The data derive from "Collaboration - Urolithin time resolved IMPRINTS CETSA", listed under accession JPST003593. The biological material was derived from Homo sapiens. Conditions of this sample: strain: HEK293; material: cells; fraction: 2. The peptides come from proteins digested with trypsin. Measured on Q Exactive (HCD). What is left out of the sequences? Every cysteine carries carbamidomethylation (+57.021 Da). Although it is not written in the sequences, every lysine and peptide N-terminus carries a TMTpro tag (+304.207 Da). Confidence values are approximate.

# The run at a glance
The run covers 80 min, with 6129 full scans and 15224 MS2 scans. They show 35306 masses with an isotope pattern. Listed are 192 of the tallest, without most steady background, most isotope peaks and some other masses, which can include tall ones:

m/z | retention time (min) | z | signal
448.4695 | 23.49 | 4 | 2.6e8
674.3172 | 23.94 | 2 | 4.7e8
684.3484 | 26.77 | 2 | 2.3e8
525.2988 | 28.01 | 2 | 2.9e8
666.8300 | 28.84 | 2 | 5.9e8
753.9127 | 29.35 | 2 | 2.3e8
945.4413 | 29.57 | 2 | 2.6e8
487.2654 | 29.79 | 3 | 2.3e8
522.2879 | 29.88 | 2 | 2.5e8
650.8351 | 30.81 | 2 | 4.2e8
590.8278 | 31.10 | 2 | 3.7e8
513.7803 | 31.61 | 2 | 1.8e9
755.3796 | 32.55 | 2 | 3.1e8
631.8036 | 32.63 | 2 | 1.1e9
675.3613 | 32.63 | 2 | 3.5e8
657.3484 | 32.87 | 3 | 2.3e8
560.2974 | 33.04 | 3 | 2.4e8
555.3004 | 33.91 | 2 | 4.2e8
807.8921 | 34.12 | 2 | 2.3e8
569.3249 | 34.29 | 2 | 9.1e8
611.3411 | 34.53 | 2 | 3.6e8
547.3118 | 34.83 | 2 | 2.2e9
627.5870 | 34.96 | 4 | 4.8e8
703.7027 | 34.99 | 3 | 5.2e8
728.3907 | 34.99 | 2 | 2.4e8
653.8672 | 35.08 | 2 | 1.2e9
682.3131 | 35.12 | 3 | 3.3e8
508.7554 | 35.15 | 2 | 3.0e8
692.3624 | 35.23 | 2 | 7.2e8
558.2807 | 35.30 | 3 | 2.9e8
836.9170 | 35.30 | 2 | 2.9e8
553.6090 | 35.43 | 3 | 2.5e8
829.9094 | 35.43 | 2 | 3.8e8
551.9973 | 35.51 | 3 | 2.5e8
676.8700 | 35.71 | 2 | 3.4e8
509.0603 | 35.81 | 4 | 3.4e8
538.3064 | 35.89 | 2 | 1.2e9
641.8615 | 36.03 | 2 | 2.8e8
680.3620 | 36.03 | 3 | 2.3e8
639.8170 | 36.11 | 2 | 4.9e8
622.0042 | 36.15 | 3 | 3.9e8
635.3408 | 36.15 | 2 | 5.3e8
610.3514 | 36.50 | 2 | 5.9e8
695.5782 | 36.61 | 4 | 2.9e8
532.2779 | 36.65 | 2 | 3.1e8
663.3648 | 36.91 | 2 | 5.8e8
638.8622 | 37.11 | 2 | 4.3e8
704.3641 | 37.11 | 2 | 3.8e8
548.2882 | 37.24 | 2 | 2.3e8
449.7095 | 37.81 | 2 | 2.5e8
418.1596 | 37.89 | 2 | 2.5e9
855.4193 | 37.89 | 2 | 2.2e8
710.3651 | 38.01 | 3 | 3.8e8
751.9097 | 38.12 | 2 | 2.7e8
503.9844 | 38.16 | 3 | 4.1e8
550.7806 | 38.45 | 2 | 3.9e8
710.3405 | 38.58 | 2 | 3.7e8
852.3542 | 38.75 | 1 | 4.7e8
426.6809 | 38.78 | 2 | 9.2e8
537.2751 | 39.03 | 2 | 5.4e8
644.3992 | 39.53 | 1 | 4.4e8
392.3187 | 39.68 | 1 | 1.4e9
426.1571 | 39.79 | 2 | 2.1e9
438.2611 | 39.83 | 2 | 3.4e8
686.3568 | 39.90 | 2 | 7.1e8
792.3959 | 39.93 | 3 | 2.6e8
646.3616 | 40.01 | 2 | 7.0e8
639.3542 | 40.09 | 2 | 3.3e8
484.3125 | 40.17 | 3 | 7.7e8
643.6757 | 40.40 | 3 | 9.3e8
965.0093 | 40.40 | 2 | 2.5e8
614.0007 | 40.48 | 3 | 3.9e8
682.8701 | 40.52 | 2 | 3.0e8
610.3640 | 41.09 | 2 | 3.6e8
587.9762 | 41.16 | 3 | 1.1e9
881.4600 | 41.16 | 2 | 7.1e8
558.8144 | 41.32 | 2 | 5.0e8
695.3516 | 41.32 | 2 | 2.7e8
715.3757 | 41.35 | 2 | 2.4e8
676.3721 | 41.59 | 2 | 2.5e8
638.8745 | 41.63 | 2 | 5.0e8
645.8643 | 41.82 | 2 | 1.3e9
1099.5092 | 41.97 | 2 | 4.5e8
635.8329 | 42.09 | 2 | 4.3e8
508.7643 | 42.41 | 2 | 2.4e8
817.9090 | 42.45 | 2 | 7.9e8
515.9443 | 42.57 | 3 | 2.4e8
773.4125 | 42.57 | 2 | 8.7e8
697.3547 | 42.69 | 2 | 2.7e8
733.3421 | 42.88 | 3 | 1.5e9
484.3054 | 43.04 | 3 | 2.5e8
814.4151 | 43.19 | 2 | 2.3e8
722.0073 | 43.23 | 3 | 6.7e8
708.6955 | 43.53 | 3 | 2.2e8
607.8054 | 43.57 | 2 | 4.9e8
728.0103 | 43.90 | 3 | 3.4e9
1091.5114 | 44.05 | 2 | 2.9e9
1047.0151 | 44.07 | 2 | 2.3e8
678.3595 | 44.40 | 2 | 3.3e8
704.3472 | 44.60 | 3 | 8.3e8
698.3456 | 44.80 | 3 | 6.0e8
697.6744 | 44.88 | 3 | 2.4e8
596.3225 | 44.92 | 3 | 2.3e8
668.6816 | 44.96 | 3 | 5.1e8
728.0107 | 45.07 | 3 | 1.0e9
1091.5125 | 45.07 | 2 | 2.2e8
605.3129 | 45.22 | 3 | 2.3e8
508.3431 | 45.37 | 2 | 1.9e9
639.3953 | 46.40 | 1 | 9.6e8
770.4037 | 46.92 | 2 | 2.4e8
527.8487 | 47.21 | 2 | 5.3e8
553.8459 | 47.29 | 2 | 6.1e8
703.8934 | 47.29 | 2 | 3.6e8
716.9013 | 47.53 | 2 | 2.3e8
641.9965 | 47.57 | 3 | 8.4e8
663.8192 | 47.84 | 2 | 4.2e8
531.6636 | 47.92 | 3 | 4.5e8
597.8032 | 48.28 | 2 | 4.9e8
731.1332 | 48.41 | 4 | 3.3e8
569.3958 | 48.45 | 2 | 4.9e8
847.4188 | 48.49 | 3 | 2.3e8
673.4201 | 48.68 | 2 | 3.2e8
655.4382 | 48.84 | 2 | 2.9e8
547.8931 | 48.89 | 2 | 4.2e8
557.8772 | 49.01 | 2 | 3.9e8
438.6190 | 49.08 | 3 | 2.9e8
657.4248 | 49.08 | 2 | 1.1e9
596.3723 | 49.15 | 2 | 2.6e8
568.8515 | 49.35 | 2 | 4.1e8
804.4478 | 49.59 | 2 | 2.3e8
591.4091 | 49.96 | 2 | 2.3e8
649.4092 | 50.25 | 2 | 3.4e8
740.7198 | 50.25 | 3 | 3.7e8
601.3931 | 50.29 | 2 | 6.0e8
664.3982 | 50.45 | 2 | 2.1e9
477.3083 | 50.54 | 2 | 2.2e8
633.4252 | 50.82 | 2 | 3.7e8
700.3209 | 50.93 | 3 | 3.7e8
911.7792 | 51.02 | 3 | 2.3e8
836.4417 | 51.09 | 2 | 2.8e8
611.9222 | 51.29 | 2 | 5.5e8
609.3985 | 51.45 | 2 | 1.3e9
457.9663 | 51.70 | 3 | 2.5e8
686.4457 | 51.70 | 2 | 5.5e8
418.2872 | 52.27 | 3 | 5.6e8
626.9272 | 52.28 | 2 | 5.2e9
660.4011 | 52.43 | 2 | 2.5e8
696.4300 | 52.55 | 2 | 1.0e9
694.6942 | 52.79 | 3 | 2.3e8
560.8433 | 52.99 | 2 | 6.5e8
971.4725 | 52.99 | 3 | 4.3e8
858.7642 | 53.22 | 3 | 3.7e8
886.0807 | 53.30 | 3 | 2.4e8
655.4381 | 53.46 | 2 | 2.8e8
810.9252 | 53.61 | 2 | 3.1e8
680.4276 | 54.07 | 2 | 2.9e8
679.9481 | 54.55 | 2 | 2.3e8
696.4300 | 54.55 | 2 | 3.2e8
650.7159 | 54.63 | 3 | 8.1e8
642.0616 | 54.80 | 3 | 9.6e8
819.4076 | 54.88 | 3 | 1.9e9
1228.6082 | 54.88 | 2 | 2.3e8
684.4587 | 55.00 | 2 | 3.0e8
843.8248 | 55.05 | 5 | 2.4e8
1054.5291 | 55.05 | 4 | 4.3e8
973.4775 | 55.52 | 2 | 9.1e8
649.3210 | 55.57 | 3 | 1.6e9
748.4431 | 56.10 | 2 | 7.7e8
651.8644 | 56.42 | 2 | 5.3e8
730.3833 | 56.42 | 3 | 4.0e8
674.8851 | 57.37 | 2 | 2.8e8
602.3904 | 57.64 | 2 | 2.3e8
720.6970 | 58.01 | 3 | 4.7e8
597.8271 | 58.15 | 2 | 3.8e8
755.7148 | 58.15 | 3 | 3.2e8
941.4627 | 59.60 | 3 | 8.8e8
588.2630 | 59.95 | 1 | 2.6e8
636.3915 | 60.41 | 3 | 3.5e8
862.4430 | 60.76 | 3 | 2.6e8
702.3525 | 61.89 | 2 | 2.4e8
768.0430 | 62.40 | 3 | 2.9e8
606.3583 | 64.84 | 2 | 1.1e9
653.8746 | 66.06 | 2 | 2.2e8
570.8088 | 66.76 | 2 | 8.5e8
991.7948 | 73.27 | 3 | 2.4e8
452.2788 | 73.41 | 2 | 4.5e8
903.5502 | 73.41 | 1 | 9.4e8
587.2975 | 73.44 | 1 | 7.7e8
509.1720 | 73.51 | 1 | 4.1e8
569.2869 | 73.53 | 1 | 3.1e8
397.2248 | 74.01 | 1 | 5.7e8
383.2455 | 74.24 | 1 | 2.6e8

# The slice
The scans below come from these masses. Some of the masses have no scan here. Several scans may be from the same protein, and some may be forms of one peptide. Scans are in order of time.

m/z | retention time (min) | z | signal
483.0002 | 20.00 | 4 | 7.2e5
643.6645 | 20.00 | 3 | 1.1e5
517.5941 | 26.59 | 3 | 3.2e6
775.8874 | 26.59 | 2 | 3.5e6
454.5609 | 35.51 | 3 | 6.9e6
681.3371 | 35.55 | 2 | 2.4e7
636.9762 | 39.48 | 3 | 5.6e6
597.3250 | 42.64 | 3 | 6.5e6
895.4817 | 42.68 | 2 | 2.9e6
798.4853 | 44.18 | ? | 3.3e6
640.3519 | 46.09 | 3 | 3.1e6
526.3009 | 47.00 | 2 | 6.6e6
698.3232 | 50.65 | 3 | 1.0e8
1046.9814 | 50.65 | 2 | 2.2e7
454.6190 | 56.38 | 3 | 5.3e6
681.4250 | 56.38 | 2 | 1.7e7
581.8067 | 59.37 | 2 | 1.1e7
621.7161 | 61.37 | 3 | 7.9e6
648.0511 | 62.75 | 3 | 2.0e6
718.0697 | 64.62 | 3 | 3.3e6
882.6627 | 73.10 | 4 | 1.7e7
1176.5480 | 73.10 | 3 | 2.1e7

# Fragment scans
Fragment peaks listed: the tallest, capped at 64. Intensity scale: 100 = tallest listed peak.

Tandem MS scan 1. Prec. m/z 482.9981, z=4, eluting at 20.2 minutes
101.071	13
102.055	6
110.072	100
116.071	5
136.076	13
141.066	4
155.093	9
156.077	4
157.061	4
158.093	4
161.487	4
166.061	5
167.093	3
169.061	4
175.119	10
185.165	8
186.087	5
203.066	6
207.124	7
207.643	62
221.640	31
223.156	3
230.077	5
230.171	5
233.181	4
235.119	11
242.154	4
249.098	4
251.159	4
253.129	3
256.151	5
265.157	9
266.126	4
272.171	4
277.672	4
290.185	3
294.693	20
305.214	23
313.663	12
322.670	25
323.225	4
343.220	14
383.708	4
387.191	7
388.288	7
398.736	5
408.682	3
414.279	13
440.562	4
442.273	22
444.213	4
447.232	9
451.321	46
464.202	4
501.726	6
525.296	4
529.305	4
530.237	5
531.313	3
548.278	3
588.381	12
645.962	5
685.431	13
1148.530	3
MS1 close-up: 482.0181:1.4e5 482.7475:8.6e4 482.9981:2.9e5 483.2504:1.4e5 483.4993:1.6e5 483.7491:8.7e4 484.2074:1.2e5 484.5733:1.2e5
Interpretation: HSDENDGGQPHK
Assignment confidence: 99%
Interpreted peaks: Q immonium at 101.071 | E immonium at 102.055 | H immonium at 110.072 | internal GQ-CO at 158.093 | internal GQ at 186.087 | internal SD at 203.066 | internal PH-CO at 207.124 | b_1^2 at 221.640 | internal ND at 230.077 | internal PH at 235.119 | b_2-H2O^2 at 256.151 | b_2^2 at 265.157 | y_2^2 at 294.693 | whole tag at 305.214 | b_3-H2O^2 at 313.663 | b_3^2 at 322.670 | y_3^2 at 343.220 | b_4^2 at 387.191 | y_4-NH3^2 at 398.736 | a_1 at 414.279 | b_1 at 442.273 | b_5^2 at 444.213 | y_1 at 451.321 | b_6^2 at 501.726 | b_2 at 529.305 | b_7^2 at 530.237 | y_2 at 588.381 | y_3 at 685.431

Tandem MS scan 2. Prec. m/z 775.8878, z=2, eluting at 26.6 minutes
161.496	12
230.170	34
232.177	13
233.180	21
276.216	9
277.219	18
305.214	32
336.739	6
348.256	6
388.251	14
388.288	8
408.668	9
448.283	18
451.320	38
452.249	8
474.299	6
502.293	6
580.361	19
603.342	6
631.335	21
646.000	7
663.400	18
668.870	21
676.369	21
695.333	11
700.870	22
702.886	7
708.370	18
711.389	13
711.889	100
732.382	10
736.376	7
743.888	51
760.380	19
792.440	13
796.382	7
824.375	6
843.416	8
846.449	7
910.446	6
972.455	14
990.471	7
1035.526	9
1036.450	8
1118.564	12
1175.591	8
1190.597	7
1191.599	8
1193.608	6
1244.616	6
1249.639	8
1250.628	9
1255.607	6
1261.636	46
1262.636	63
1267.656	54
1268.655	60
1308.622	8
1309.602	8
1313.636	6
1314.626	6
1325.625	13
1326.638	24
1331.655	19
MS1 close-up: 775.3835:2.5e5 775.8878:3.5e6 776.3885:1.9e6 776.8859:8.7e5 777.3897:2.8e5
Interpretation: M(ox)NEEM(ox)EK
Assignment confidence: 90%
Interpreted peaks: whole tag at 305.214 | y_1 at 451.320 | b_1 at 452.249 | b_2-CH4SO at 502.293 | y_2 at 580.361 | b_3-CH4SO at 631.335 | y_3-CH4SO at 663.400 | b_3 at 695.333 | precursor-CH4SO^2 at 743.888 | b_4-CH4SO at 760.380 | y_4-CH4SO at 792.440 | a_4 at 796.382 | b_4 at 824.375 | y_6-CH4SO at 1035.526 | b_6-CH4SO at 1036.450

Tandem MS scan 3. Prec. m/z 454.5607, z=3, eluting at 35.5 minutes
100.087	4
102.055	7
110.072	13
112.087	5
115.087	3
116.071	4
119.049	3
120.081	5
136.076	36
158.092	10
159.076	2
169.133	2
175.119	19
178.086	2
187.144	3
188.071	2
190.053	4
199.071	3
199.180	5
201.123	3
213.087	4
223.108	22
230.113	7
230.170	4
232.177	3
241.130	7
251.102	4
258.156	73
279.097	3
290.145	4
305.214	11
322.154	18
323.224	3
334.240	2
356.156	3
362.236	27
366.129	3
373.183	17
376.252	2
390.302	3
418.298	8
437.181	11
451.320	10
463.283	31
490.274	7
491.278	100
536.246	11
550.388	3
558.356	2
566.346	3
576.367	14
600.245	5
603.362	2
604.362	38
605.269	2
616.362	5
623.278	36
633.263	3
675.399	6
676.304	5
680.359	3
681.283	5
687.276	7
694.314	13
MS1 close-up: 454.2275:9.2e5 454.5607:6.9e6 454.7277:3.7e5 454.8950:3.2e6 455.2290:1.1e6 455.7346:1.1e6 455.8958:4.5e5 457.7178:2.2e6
Interpretation: GELASYDM(ox)R
Assignment confidence: 99%
Interpreted peaks: E immonium at 102.055 | R-NH3 immonium at 112.087 | Y immonium at 136.076 | y_1-NH3 at 158.092 | internal AS at 159.076 | y_1 at 175.119 | internal SY-CO at 223.108 | internal SY at 251.102 | y_2-CH4SO at 258.156 | internal YD at 279.097 | whole tag at 305.214 | y_2 at 322.154 | a_1 at 334.240 | b_1 at 362.236 | internal SYD at 366.129 | y_3-CH4SO at 373.183 | y_3 at 437.181 | a_2 at 463.283 | b_2 at 491.278 | y_4-CH4SO at 536.246 | a_3 at 576.367 | y_4 at 600.245 | b_3 at 604.362 | y_5-CH4SO at 623.278 | b_4 at 675.399 | y_5 at 687.276 | y_6-CH4SO at 694.314

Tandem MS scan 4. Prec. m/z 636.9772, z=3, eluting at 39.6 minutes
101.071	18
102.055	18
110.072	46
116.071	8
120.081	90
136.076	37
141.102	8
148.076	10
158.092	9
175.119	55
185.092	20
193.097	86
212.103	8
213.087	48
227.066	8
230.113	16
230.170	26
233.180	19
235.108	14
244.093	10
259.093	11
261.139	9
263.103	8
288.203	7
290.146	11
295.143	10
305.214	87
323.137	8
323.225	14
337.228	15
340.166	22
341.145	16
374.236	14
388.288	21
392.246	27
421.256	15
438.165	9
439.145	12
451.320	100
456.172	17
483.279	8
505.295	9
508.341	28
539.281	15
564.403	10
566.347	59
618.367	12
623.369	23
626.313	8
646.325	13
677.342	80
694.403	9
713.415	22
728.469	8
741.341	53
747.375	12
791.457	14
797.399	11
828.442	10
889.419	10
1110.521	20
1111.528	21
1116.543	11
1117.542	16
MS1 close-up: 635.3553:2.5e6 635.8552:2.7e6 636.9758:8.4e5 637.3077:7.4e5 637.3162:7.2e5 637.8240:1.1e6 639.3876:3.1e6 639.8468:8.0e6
Interpretation: SM(ox)SDPDQDFDK
Assignment confidence: 99%
Interpreted peaks: Q immonium at 101.071 | F immonium at 120.081 | whole tag at 305.214 | internal PDQ at 341.145 | b_1 at 392.246 | y_1 at 451.320 | internal DPDQ at 456.172 | b_2 at 539.281 | y_2 at 566.347 | b_3 at 626.313 | b_4-CH4SO at 677.342 | y_3 at 713.415 | b_4 at 741.341 | y_4 at 828.442 | b_6-CH4SO at 889.419

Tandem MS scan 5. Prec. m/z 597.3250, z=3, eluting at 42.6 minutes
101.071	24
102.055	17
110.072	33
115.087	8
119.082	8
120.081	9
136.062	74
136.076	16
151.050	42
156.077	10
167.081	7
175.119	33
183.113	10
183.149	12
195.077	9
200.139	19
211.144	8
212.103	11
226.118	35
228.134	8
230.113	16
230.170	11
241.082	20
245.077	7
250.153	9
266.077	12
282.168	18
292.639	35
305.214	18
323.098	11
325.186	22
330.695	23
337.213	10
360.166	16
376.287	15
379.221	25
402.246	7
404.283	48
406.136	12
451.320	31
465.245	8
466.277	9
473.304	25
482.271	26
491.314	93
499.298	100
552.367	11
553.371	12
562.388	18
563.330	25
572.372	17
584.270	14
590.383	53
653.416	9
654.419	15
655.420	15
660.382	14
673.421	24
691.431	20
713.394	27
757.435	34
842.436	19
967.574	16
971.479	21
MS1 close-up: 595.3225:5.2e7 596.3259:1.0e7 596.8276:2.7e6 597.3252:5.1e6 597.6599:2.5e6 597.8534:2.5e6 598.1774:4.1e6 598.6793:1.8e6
Interpretation: VSVTQEEDVPQVR
Assignment confidence: 99%
Interpreted peaks: Q immonium at 101.071 | E immonium at 102.055 | y_1 at 175.119 | internal QV-CO at 200.139 | internal TQ-H2O at 212.103 | internal PQ at 226.118 | internal QV at 228.134 | internal TQ at 230.113 | internal ED at 245.077 | y_4^2 at 250.153 | whole tag at 305.214 | internal VPQ at 325.186 | a_1 at 376.287 | y_3 at 402.246 | b_1 at 404.283 | b_2-H2O at 473.304 | y_4-NH3 at 482.271 | b_2 at 491.314 | y_4 at 499.298 | a_3 at 562.388 | b_3-H2O at 572.372 | b_3 at 590.383 | b_4-H2O at 673.421 | b_4 at 691.431 | y_6 at 713.394 | y_7 at 842.436 | y_8 at 971.479

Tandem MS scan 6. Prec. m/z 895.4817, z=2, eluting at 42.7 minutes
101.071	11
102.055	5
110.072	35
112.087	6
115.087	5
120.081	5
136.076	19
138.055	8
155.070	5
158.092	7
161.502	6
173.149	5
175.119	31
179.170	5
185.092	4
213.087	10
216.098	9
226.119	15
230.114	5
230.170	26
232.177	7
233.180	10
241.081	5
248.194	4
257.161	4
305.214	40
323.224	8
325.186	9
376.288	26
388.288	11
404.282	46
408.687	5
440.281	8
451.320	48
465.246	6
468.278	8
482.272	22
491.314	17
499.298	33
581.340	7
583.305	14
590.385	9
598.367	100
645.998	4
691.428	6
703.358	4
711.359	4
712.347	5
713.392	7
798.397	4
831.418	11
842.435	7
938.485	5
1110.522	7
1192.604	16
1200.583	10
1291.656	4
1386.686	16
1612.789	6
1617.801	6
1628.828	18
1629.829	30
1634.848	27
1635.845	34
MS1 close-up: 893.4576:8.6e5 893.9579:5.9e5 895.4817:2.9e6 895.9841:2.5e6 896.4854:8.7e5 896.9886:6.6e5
The same neutral mass as scan 5, at another charge and at about the same time. Recurring here: scan 5's b_1, b_2, b_3, b_4, y_1, y_4, y_6 and y_7.
Interpretation: VSVTQEEDVPQVR
Assignment confidence: 99%
Interpreted peaks: Q immonium at 101.071 | E immonium at 102.055 | R-NH3 immonium at 112.087 | y_1-NH3 at 158.092 | y_1 at 175.119 | internal PQ at 226.119 | internal TQ at 230.114 | y_2-NH3 at 257.161 | whole tag at 305.214 | internal VPQ at 325.186 | a_1 at 376.288 | b_1 at 404.282 | y_4-NH3 at 482.272 | b_2 at 491.314 | y_4 at 499.298 | y_5-NH3 at 581.340 | b_3 at 590.385 | y_5 at 598.367 | b_4 at 691.428 | y_6 at 713.392 | y_7 at 842.435 | b_8 at 1192.604 | y_10 at 1200.583 | y_12 at 1386.686

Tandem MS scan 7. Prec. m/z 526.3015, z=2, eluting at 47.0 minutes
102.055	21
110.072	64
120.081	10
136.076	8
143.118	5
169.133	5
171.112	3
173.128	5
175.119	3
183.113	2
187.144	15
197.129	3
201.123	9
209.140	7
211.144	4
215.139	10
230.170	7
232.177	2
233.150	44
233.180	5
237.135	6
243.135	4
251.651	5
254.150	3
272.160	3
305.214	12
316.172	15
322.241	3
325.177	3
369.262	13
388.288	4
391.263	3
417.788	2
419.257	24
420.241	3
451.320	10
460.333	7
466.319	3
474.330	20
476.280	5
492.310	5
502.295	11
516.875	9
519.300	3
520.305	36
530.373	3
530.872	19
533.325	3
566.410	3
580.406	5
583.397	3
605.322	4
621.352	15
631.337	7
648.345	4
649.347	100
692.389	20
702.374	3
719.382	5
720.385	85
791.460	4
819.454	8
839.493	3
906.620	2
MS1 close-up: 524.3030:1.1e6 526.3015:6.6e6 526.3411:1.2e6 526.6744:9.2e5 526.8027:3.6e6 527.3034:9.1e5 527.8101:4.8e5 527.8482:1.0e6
Interpretation: NTEAVTL
Assignment confidence: 95%
Interpreted peaks: E immonium at 102.055 | internal AV-CO at 143.118 | internal AV at 171.112 | internal VT-CO at 173.128 | internal VT-H2O at 183.113 | internal VT at 201.123 | y_2-H2O at 215.139 | y_2 at 233.150 | internal AVT-H2O at 254.150 | internal AVT at 272.160 | whole tag at 305.214 | a_1 at 391.263 | b_1 at 419.257 | a_2 at 492.310 | b_2-H2O at 502.295 | b_2 at 520.305 | a_3 at 621.352 | b_3-H2O at 631.337 | b_3 at 649.347 | a_4 at 692.389 | b_4-H2O at 702.374 | b_4 at 720.385 | a_5 at 791.460 | b_5 at 819.454

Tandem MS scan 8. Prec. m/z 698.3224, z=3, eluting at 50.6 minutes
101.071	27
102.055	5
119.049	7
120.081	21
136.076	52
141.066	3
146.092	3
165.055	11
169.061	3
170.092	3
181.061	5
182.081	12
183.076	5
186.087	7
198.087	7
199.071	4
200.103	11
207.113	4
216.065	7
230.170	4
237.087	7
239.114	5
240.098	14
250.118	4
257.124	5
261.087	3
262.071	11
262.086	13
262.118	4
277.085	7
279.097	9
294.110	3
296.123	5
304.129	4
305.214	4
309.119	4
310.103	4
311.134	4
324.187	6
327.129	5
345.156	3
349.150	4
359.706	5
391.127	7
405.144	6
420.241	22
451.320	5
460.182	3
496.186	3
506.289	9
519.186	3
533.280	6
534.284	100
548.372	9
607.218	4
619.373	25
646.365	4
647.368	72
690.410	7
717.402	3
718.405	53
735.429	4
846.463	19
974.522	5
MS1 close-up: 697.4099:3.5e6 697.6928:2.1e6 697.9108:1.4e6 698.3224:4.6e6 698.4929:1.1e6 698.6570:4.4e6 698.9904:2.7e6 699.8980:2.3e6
Interpretation: DNLAQQSFNM(ox)EQANY
Assignment confidence: 99%
Interpreted peaks: Q immonium at 101.071 | E immonium at 102.055 | F immonium at 120.081 | Y immonium at 136.076 | y_1 at 182.081 | internal AN at 186.087 | internal AQ at 200.103 | internal QQ at 257.124 | internal NM(ox) at 262.086 | internal FN at 262.118 | internal M(ox)E at 277.085 | y_2-NH3 at 279.097 | y_2 at 296.123 | whole tag at 305.214 | y_3-H2O at 349.150 | internal NM(ox)E at 391.127 | internal M(ox)EQ at 405.144 | b_1 at 420.241 | internal SFNM(ox) at 496.186 | a_2 at 506.289 | internal NM(ox)EQ at 519.186 | b_2 at 534.284 | a_3 at 619.373 | b_3 at 647.368 | a_4 at 690.410 | b_4 at 718.405 | b_5 at 846.463 | b_6 at 974.522

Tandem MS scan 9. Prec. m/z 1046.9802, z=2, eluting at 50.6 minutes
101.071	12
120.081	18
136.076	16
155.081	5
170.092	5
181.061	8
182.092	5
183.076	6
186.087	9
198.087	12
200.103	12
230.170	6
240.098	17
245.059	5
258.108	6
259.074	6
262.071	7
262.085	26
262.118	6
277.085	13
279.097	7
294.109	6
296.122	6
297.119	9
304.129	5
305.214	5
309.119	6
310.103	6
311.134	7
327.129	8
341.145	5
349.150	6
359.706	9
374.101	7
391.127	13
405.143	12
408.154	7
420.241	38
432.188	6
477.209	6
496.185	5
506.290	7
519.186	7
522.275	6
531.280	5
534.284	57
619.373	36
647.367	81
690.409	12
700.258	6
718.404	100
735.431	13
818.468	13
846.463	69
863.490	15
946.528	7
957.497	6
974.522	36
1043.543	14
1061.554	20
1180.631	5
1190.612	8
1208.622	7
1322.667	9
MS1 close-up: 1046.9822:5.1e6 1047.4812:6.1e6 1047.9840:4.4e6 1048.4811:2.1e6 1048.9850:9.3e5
The same neutral mass as scan 8, in a different charge state and at about the same time. Recurring here: that scan's b_1, b_2, b_3, b_4, b_5, b_6 and y_2.
Interpretation: DNLAQQSFNM(ox)EQANY
Assignment confidence: 99%
Interpreted peaks: Q immonium at 101.071 | F immonium at 120.081 | Y immonium at 136.076 | internal AN at 186.087 | internal AQ at 200.103 | internal EQ-H2O at 240.098 | internal EQ at 258.108 | internal M(ox)E-H2O at 259.074 | internal NM(ox) at 262.085 | internal FN at 262.118 | internal M(ox)E at 277.085 | y_2-NH3 at 279.097 | y_2 at 296.122 | whole tag at 305.214 | y_3-H2O at 349.150 | internal NM(ox)E at 391.127 | internal M(ox)EQ at 405.143 | b_1 at 420.241 | y_4-H2O at 477.209 | internal SFNM(ox) at 496.185 | a_2 at 506.290 | internal NM(ox)EQ at 519.186 | b_2 at 534.284 | a_3 at 619.373 | b_3 at 647.367 | a_4 at 690.409 | b_4 at 718.404 | a_5 at 818.468 | b_5 at 846.463 | a_6 at 946.528 | b_6-NH3 at 957.497 | b_6 at 974.522 | b_7-H2O at 1043.543 | b_7 at 1061.554 | a_8 at 1180.631 | b_8-H2O at 1190.612 | b_8 at 1208.622 | b_9 at 1322.667

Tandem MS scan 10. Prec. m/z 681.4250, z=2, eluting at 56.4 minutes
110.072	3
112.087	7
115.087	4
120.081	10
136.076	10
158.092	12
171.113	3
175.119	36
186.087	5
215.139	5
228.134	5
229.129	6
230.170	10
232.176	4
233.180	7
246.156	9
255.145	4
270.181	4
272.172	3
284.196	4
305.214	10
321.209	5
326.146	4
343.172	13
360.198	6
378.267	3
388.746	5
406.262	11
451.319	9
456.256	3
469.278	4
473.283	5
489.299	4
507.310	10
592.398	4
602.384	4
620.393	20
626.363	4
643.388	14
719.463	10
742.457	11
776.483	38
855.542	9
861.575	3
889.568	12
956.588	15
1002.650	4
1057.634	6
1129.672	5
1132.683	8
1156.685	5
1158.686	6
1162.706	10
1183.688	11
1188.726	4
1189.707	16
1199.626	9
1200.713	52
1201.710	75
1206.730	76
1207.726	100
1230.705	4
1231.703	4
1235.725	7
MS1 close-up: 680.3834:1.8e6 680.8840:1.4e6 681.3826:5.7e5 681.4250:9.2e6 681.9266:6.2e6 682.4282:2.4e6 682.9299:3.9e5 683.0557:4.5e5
Interpretation: TTLVGLLNAR
Assignment confidence: 99%
Interpreted peaks: R-NH3 immonium at 112.087 | y_1-NH3 at 158.092 | y_1 at 175.119 | y_2-NH3 at 229.129 | y_2 at 246.156 | internal LVG at 270.181 | internal GLL at 284.196 | whole tag at 305.214 | y_3-NH3 at 343.172 | y_3 at 360.198 | a_1 at 378.267 | b_1 at 406.262 | y_4-NH3 at 456.256 | y_4 at 473.283 | b_2-H2O at 489.299 | b_2 at 507.310 | a_3 at 592.398 | b_3-H2O at 602.384 | b_3 at 620.393 | y_6-NH3 at 626.363 | y_6 at 643.388 | b_4 at 719.463 | y_7 at 742.457 | b_5 at 776.483 | y_8 at 855.542 | a_6 at 861.575 | b_6 at 889.568 | y_9 at 956.588 | b_7 at 1002.650

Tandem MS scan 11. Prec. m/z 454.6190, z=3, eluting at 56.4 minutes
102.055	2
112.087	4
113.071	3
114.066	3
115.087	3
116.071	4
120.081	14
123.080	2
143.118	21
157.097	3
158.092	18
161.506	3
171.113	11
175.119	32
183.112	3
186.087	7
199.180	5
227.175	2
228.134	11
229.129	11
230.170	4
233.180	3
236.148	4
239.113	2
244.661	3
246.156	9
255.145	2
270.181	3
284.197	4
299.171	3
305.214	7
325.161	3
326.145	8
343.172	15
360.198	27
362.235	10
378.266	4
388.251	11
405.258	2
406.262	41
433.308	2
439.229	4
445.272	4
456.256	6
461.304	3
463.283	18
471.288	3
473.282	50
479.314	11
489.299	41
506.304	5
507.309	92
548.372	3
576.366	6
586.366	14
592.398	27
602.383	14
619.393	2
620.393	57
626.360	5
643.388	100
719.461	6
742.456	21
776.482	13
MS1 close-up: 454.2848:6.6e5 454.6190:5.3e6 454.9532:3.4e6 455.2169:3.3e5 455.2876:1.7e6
The same neutral mass as scan 10, at another charge and at about the same time. Recurring here: that scan's b_4, b_5, y_1, y_2, y_3, y_4, y_6 and y_7.
Interpretation: TTLVGLLNAR
Assignment confidence: 99%
Interpreted peaks: R-NH3 immonium at 112.087 | internal GL-CO at 143.118 | internal VG at 157.097 | y_1-NH3 at 158.092 | internal GL at 171.113 | y_1 at 175.119 | internal NA at 186.087 | internal LL-CO at 199.180 | internal LL at 227.175 | internal LN at 228.134 | y_2-NH3 at 229.129 | y_2 at 246.156 | internal LVG at 270.181 | internal GLL at 284.197 | internal LNA at 299.171 | whole tag at 305.214 | y_3-NH3 at 343.172 | y_3 at 360.198 | a_1 at 378.266 | b_1 at 406.262 | y_4-NH3 at 456.256 | y_4 at 473.282 | a_2 at 479.314 | b_2-H2O at 489.299 | b_2 at 507.309 | y_5 at 586.366 | a_3 at 592.398 | b_3-H2O at 602.383 | b_3 at 620.393 | y_6-NH3 at 626.360 | y_6 at 643.388 | b_4 at 719.461 | y_7 at 742.456 | b_5 at 776.482

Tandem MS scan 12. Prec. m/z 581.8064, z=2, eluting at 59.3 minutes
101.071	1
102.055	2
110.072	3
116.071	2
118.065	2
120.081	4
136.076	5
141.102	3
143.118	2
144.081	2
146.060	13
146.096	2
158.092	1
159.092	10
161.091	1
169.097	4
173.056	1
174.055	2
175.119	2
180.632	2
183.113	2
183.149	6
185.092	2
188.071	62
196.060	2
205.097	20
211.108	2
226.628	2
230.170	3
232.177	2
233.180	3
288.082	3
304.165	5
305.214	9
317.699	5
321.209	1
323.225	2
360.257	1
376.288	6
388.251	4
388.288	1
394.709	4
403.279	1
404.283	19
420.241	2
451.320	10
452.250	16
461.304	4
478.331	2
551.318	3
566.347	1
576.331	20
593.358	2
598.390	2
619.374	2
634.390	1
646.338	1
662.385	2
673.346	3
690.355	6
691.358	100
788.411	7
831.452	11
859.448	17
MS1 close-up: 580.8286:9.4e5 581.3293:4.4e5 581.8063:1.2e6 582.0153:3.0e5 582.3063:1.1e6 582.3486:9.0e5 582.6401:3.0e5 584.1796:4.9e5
Interpretation: VGDDPAVW
Assignment confidence: 99%
Interpreted peaks: internal PA-CO at 141.102 | W immonium at 159.092 | internal PA at 169.097 | internal GD at 173.056 | y_1 at 205.097 | internal GDD at 288.082 | y_2 at 304.165 | whole tag at 305.214 | a_1 at 376.288 | b_1 at 404.283 | b_2 at 461.304 | b_3 at 576.331 | b_4-H2O at 673.346 | b_4 at 691.358 | b_5 at 788.411 | a_6 at 831.452 | b_6 at 859.448

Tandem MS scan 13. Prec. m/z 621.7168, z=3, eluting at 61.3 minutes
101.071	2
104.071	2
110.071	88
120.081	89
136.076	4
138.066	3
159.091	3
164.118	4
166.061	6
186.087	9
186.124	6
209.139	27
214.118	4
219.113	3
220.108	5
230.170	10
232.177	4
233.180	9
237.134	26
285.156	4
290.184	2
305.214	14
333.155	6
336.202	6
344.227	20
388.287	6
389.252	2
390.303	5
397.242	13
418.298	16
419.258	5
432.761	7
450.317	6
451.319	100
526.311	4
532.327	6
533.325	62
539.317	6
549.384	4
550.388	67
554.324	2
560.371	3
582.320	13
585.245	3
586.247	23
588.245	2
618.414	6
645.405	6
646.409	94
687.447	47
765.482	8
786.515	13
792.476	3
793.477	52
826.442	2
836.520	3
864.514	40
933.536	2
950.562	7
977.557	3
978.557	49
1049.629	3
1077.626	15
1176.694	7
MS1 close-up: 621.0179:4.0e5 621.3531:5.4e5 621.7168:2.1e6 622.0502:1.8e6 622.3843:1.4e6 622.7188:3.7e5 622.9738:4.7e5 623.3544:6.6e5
Interpretation: LDLFANVVHVK
Assignment confidence: 99%
Interpreted peaks: H immonium at 110.071 | F immonium at 120.081 | internal AN at 186.087 | internal NV-CO at 186.124 | internal VH-CO at 209.139 | internal NV at 214.118 | internal FA at 219.113 | internal VH at 237.134 | internal ANV at 285.156 | whole tag at 305.214 | internal FAN at 333.155 | internal VVH at 336.202 | y_3^2 at 344.227 | a_1 at 390.303 | b_1 at 418.298 | y_1 at 451.319 | b_2 at 533.325 | y_2 at 550.388 | a_3 at 618.414 | b_3 at 646.409 | y_3 at 687.447 | a_4 at 765.482 | y_4 at 786.515 | b_4 at 793.477 | a_5 at 836.520 | b_5 at 864.514 | a_6 at 950.562 | b_6 at 978.557 | a_7 at 1049.629 | b_7 at 1077.626 | b_8 at 1176.694

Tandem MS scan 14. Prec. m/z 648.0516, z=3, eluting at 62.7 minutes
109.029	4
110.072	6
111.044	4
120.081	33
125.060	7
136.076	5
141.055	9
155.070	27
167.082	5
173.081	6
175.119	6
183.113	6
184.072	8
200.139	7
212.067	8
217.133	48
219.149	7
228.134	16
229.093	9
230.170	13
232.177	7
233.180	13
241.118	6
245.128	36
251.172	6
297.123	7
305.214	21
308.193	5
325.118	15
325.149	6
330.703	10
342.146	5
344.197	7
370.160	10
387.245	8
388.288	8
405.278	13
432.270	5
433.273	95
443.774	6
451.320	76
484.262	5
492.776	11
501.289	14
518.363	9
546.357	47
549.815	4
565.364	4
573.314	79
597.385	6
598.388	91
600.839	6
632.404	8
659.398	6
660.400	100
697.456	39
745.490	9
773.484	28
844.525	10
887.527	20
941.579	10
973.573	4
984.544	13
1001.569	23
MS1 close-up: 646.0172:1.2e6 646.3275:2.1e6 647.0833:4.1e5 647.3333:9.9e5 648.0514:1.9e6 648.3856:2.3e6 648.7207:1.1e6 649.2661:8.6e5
Interpretation: QININNPFVFK
Assignment confidence: 99%
Interpreted peaks: F immonium at 120.081 | internal IN-CO at 200.139 | internal PF-CO at 217.133 | internal IN at 228.134 | internal NN at 229.093 | internal PF at 245.128 | whole tag at 305.214 | internal PFV at 344.197 | a_1 at 405.278 | b_1 at 433.273 | y_1 at 451.320 | a_2 at 518.363 | b_2 at 546.357 | y_2 at 598.388 | a_3 at 632.404 | b_3 at 660.400 | y_3 at 697.456 | a_4 at 745.490 | b_4 at 773.484 | y_4 at 844.525 | b_5 at 887.527 | y_5 at 941.579 | a_6 at 973.573 | b_6-NH3 at 984.544 | b_6 at 1001.569

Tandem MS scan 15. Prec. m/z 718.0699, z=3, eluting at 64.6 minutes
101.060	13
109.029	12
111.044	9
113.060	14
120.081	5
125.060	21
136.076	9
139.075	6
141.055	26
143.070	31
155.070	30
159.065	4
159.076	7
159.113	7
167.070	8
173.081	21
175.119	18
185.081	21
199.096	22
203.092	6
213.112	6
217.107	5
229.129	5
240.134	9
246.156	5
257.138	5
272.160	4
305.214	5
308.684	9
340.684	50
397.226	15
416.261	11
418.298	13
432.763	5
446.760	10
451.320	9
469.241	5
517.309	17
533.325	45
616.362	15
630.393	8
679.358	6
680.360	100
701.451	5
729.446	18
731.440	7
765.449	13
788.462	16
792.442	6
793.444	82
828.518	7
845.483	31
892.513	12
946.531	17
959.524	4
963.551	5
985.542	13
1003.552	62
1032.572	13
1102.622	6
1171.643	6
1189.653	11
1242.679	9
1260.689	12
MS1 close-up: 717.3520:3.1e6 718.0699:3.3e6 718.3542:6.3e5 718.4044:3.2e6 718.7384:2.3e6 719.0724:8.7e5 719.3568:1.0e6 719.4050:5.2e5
Interpretation: LDM(ox)LVASVGTGGTITGIAR
Assignment confidence: 99%
Interpreted peaks: internal AS at 159.076 | y_1 at 175.119 | y_2-NH3 at 229.129 | y_2 at 246.156 | internal GTI at 272.160 | whole tag at 305.214 | y_4 at 416.261 | b_1 at 418.298 | y_5 at 517.309 | b_2 at 533.325 | b_3-CH4SO at 616.362 | y_6 at 630.393 | b_3 at 680.360 | b_4-CH4SO at 729.446 | y_7 at 731.440 | a_4 at 765.449 | y_8 at 788.462 | b_4 at 793.444 | b_5-CH4SO at 828.518 | y_9 at 845.483 | b_5 at 892.513 | y_10 at 946.531 | b_6 at 963.551 | y_11-H2O at 985.542 | y_11 at 1003.552 | b_7-H2O at 1032.572 | y_12 at 1102.622 | y_13-H2O at 1171.643 | y_13 at 1189.653 | y_14-H2O at 1242.679 | y_14 at 1260.689

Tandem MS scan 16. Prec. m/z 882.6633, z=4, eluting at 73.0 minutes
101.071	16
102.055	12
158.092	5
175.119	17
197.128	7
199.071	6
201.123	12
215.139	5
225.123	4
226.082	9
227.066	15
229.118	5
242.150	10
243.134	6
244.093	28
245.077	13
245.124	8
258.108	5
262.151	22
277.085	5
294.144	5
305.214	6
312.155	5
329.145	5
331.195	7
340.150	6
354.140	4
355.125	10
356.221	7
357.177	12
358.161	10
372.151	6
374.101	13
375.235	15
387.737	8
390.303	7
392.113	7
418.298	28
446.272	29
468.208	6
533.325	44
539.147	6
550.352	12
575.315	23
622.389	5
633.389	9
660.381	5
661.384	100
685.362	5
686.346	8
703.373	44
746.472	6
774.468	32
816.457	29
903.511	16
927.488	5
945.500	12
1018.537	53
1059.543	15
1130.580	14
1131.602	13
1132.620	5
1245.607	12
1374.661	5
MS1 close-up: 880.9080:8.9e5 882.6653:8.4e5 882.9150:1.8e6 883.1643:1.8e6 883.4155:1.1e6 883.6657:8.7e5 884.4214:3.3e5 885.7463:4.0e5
Interpretation: IDQIEDLQDQLEDM(ox)M(ox)EDANEIQEALSR
Assignment confidence: 99%
Interpreted peaks: Q immonium at 101.071 | E immonium at 102.055 | y_1-NH3 at 158.092 | y_1 at 175.119 | internal LS at 201.123 | internal IE-CO at 215.139 | internal IE-H2O at 225.123 | internal ED-H2O at 227.066 | internal DL at 229.118 | internal QI at 242.150 | internal IE at 243.134 | internal DQ at 244.093 | internal ED at 245.077 | y_2-NH3 at 245.124 | internal QE at 258.108 | y_2 at 262.151 | internal M(ox)E at 277.085 | whole tag at 305.214 | internal QEA at 329.145 | internal IED-H2O at 340.150 | internal DQI at 357.177 | internal IED at 358.161 | internal QDQ at 372.151 | internal EDM(ox)-H2O at 374.101 | y_3 at 375.235 | a_1 at 390.303 | internal EDM(ox) at 392.113 | b_1 at 418.298 | y_4 at 446.272 | b_2 at 533.325 | internal EDM(ox)M(ox) at 539.147 | y_5 at 575.315 | a_3 at 633.389 | b_3 at 661.384 | y_6-H2O at 685.362 | y_6-NH3 at 686.346 | y_6 at 703.373 | a_4 at 746.472 | b_4 at 774.468 | y_7 at 816.457 | b_5 at 903.511 | y_8-H2O at 927.488 | y_8 at 945.500 | b_6 at 1018.537 | y_9 at 1059.543 | y_10 at 1130.580 | y_11 at 1245.607 | y_12 at 1374.661

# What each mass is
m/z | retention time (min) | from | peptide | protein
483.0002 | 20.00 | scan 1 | HSDENDGGQPHK | NCBP1
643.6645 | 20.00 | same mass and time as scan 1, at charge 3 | HSDENDGGQPHK | NCBP1
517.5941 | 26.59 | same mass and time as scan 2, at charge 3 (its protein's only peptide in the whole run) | M(ox)NEEM(ox)EK | CCDC9 (rests on one peptide)
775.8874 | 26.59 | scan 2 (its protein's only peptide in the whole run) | M(ox)NEEM(ox)EK | CCDC9 (rests on one peptide)
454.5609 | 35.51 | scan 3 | GELASYDM(ox)R | IDH3B
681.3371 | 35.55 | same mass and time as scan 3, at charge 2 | GELASYDM(ox)R | IDH3B
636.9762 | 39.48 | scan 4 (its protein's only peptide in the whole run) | SM(ox)SDPDQDFDK | CDC42BPB (rests on one peptide)
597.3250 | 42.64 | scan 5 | VSVTQEEDVPQVR | NCBP1
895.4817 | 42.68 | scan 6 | VSVTQEEDVPQVR | NCBP1
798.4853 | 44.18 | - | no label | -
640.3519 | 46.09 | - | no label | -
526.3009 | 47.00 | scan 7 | NTEAVTL | CPSF3
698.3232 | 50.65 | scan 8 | DNLAQQSFNM(ox)EQANY | CHMP5
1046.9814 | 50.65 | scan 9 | DNLAQQSFNM(ox)EQANY | CHMP5
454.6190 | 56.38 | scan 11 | TTLVGLLNAR | NCBP1
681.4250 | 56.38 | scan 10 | TTLVGLLNAR | NCBP1
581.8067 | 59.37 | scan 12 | VGDDPAVW | TLN1
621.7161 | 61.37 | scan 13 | LDLFANVVHVK | IDH3B
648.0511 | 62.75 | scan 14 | QININNPFVFK | CPSF3
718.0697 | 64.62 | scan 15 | LDM(ox)LVASVGTGGTITGIAR | CBS
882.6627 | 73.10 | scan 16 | IDQIEDLQDQLEDM(ox)M(ox)EDANEIQEALSR | CHMP5
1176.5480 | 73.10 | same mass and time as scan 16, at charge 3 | IDQIEDLQDQLEDM(ox)M(ox)EDANEIQEALSR | CHMP5

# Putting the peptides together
- Scans 1, 5, 6, 10 and 11: 3 peptides of Nuclear cap-binding protein subunit 1 (NCBP1, Q09161). These scans cover residues 6-17, 87-96 and 153-165 of its 790 residues.
- Scans 3 and 13: 2 peptides of Isocitrate dehydrogenase [NAD] subunit beta, mitochondrial (IDH3B, O43837). These scans cover residues 123-131 and 136-146 of its 385 residues.
- Scans 7 and 14: 2 peptides of Cleavage and polyadenylation specificity factor subunit 3 (CPSF3, Q9UKF6). These scans cover residues 296-306 and 450-456 of its 684 residues.
- Scans 8, 9 and 16: 2 peptides of Charged multivesicular body protein 5 (CHMP5, Q9NZZ3). These scans cover residues 80-94 and 125-151 of its 219 residues.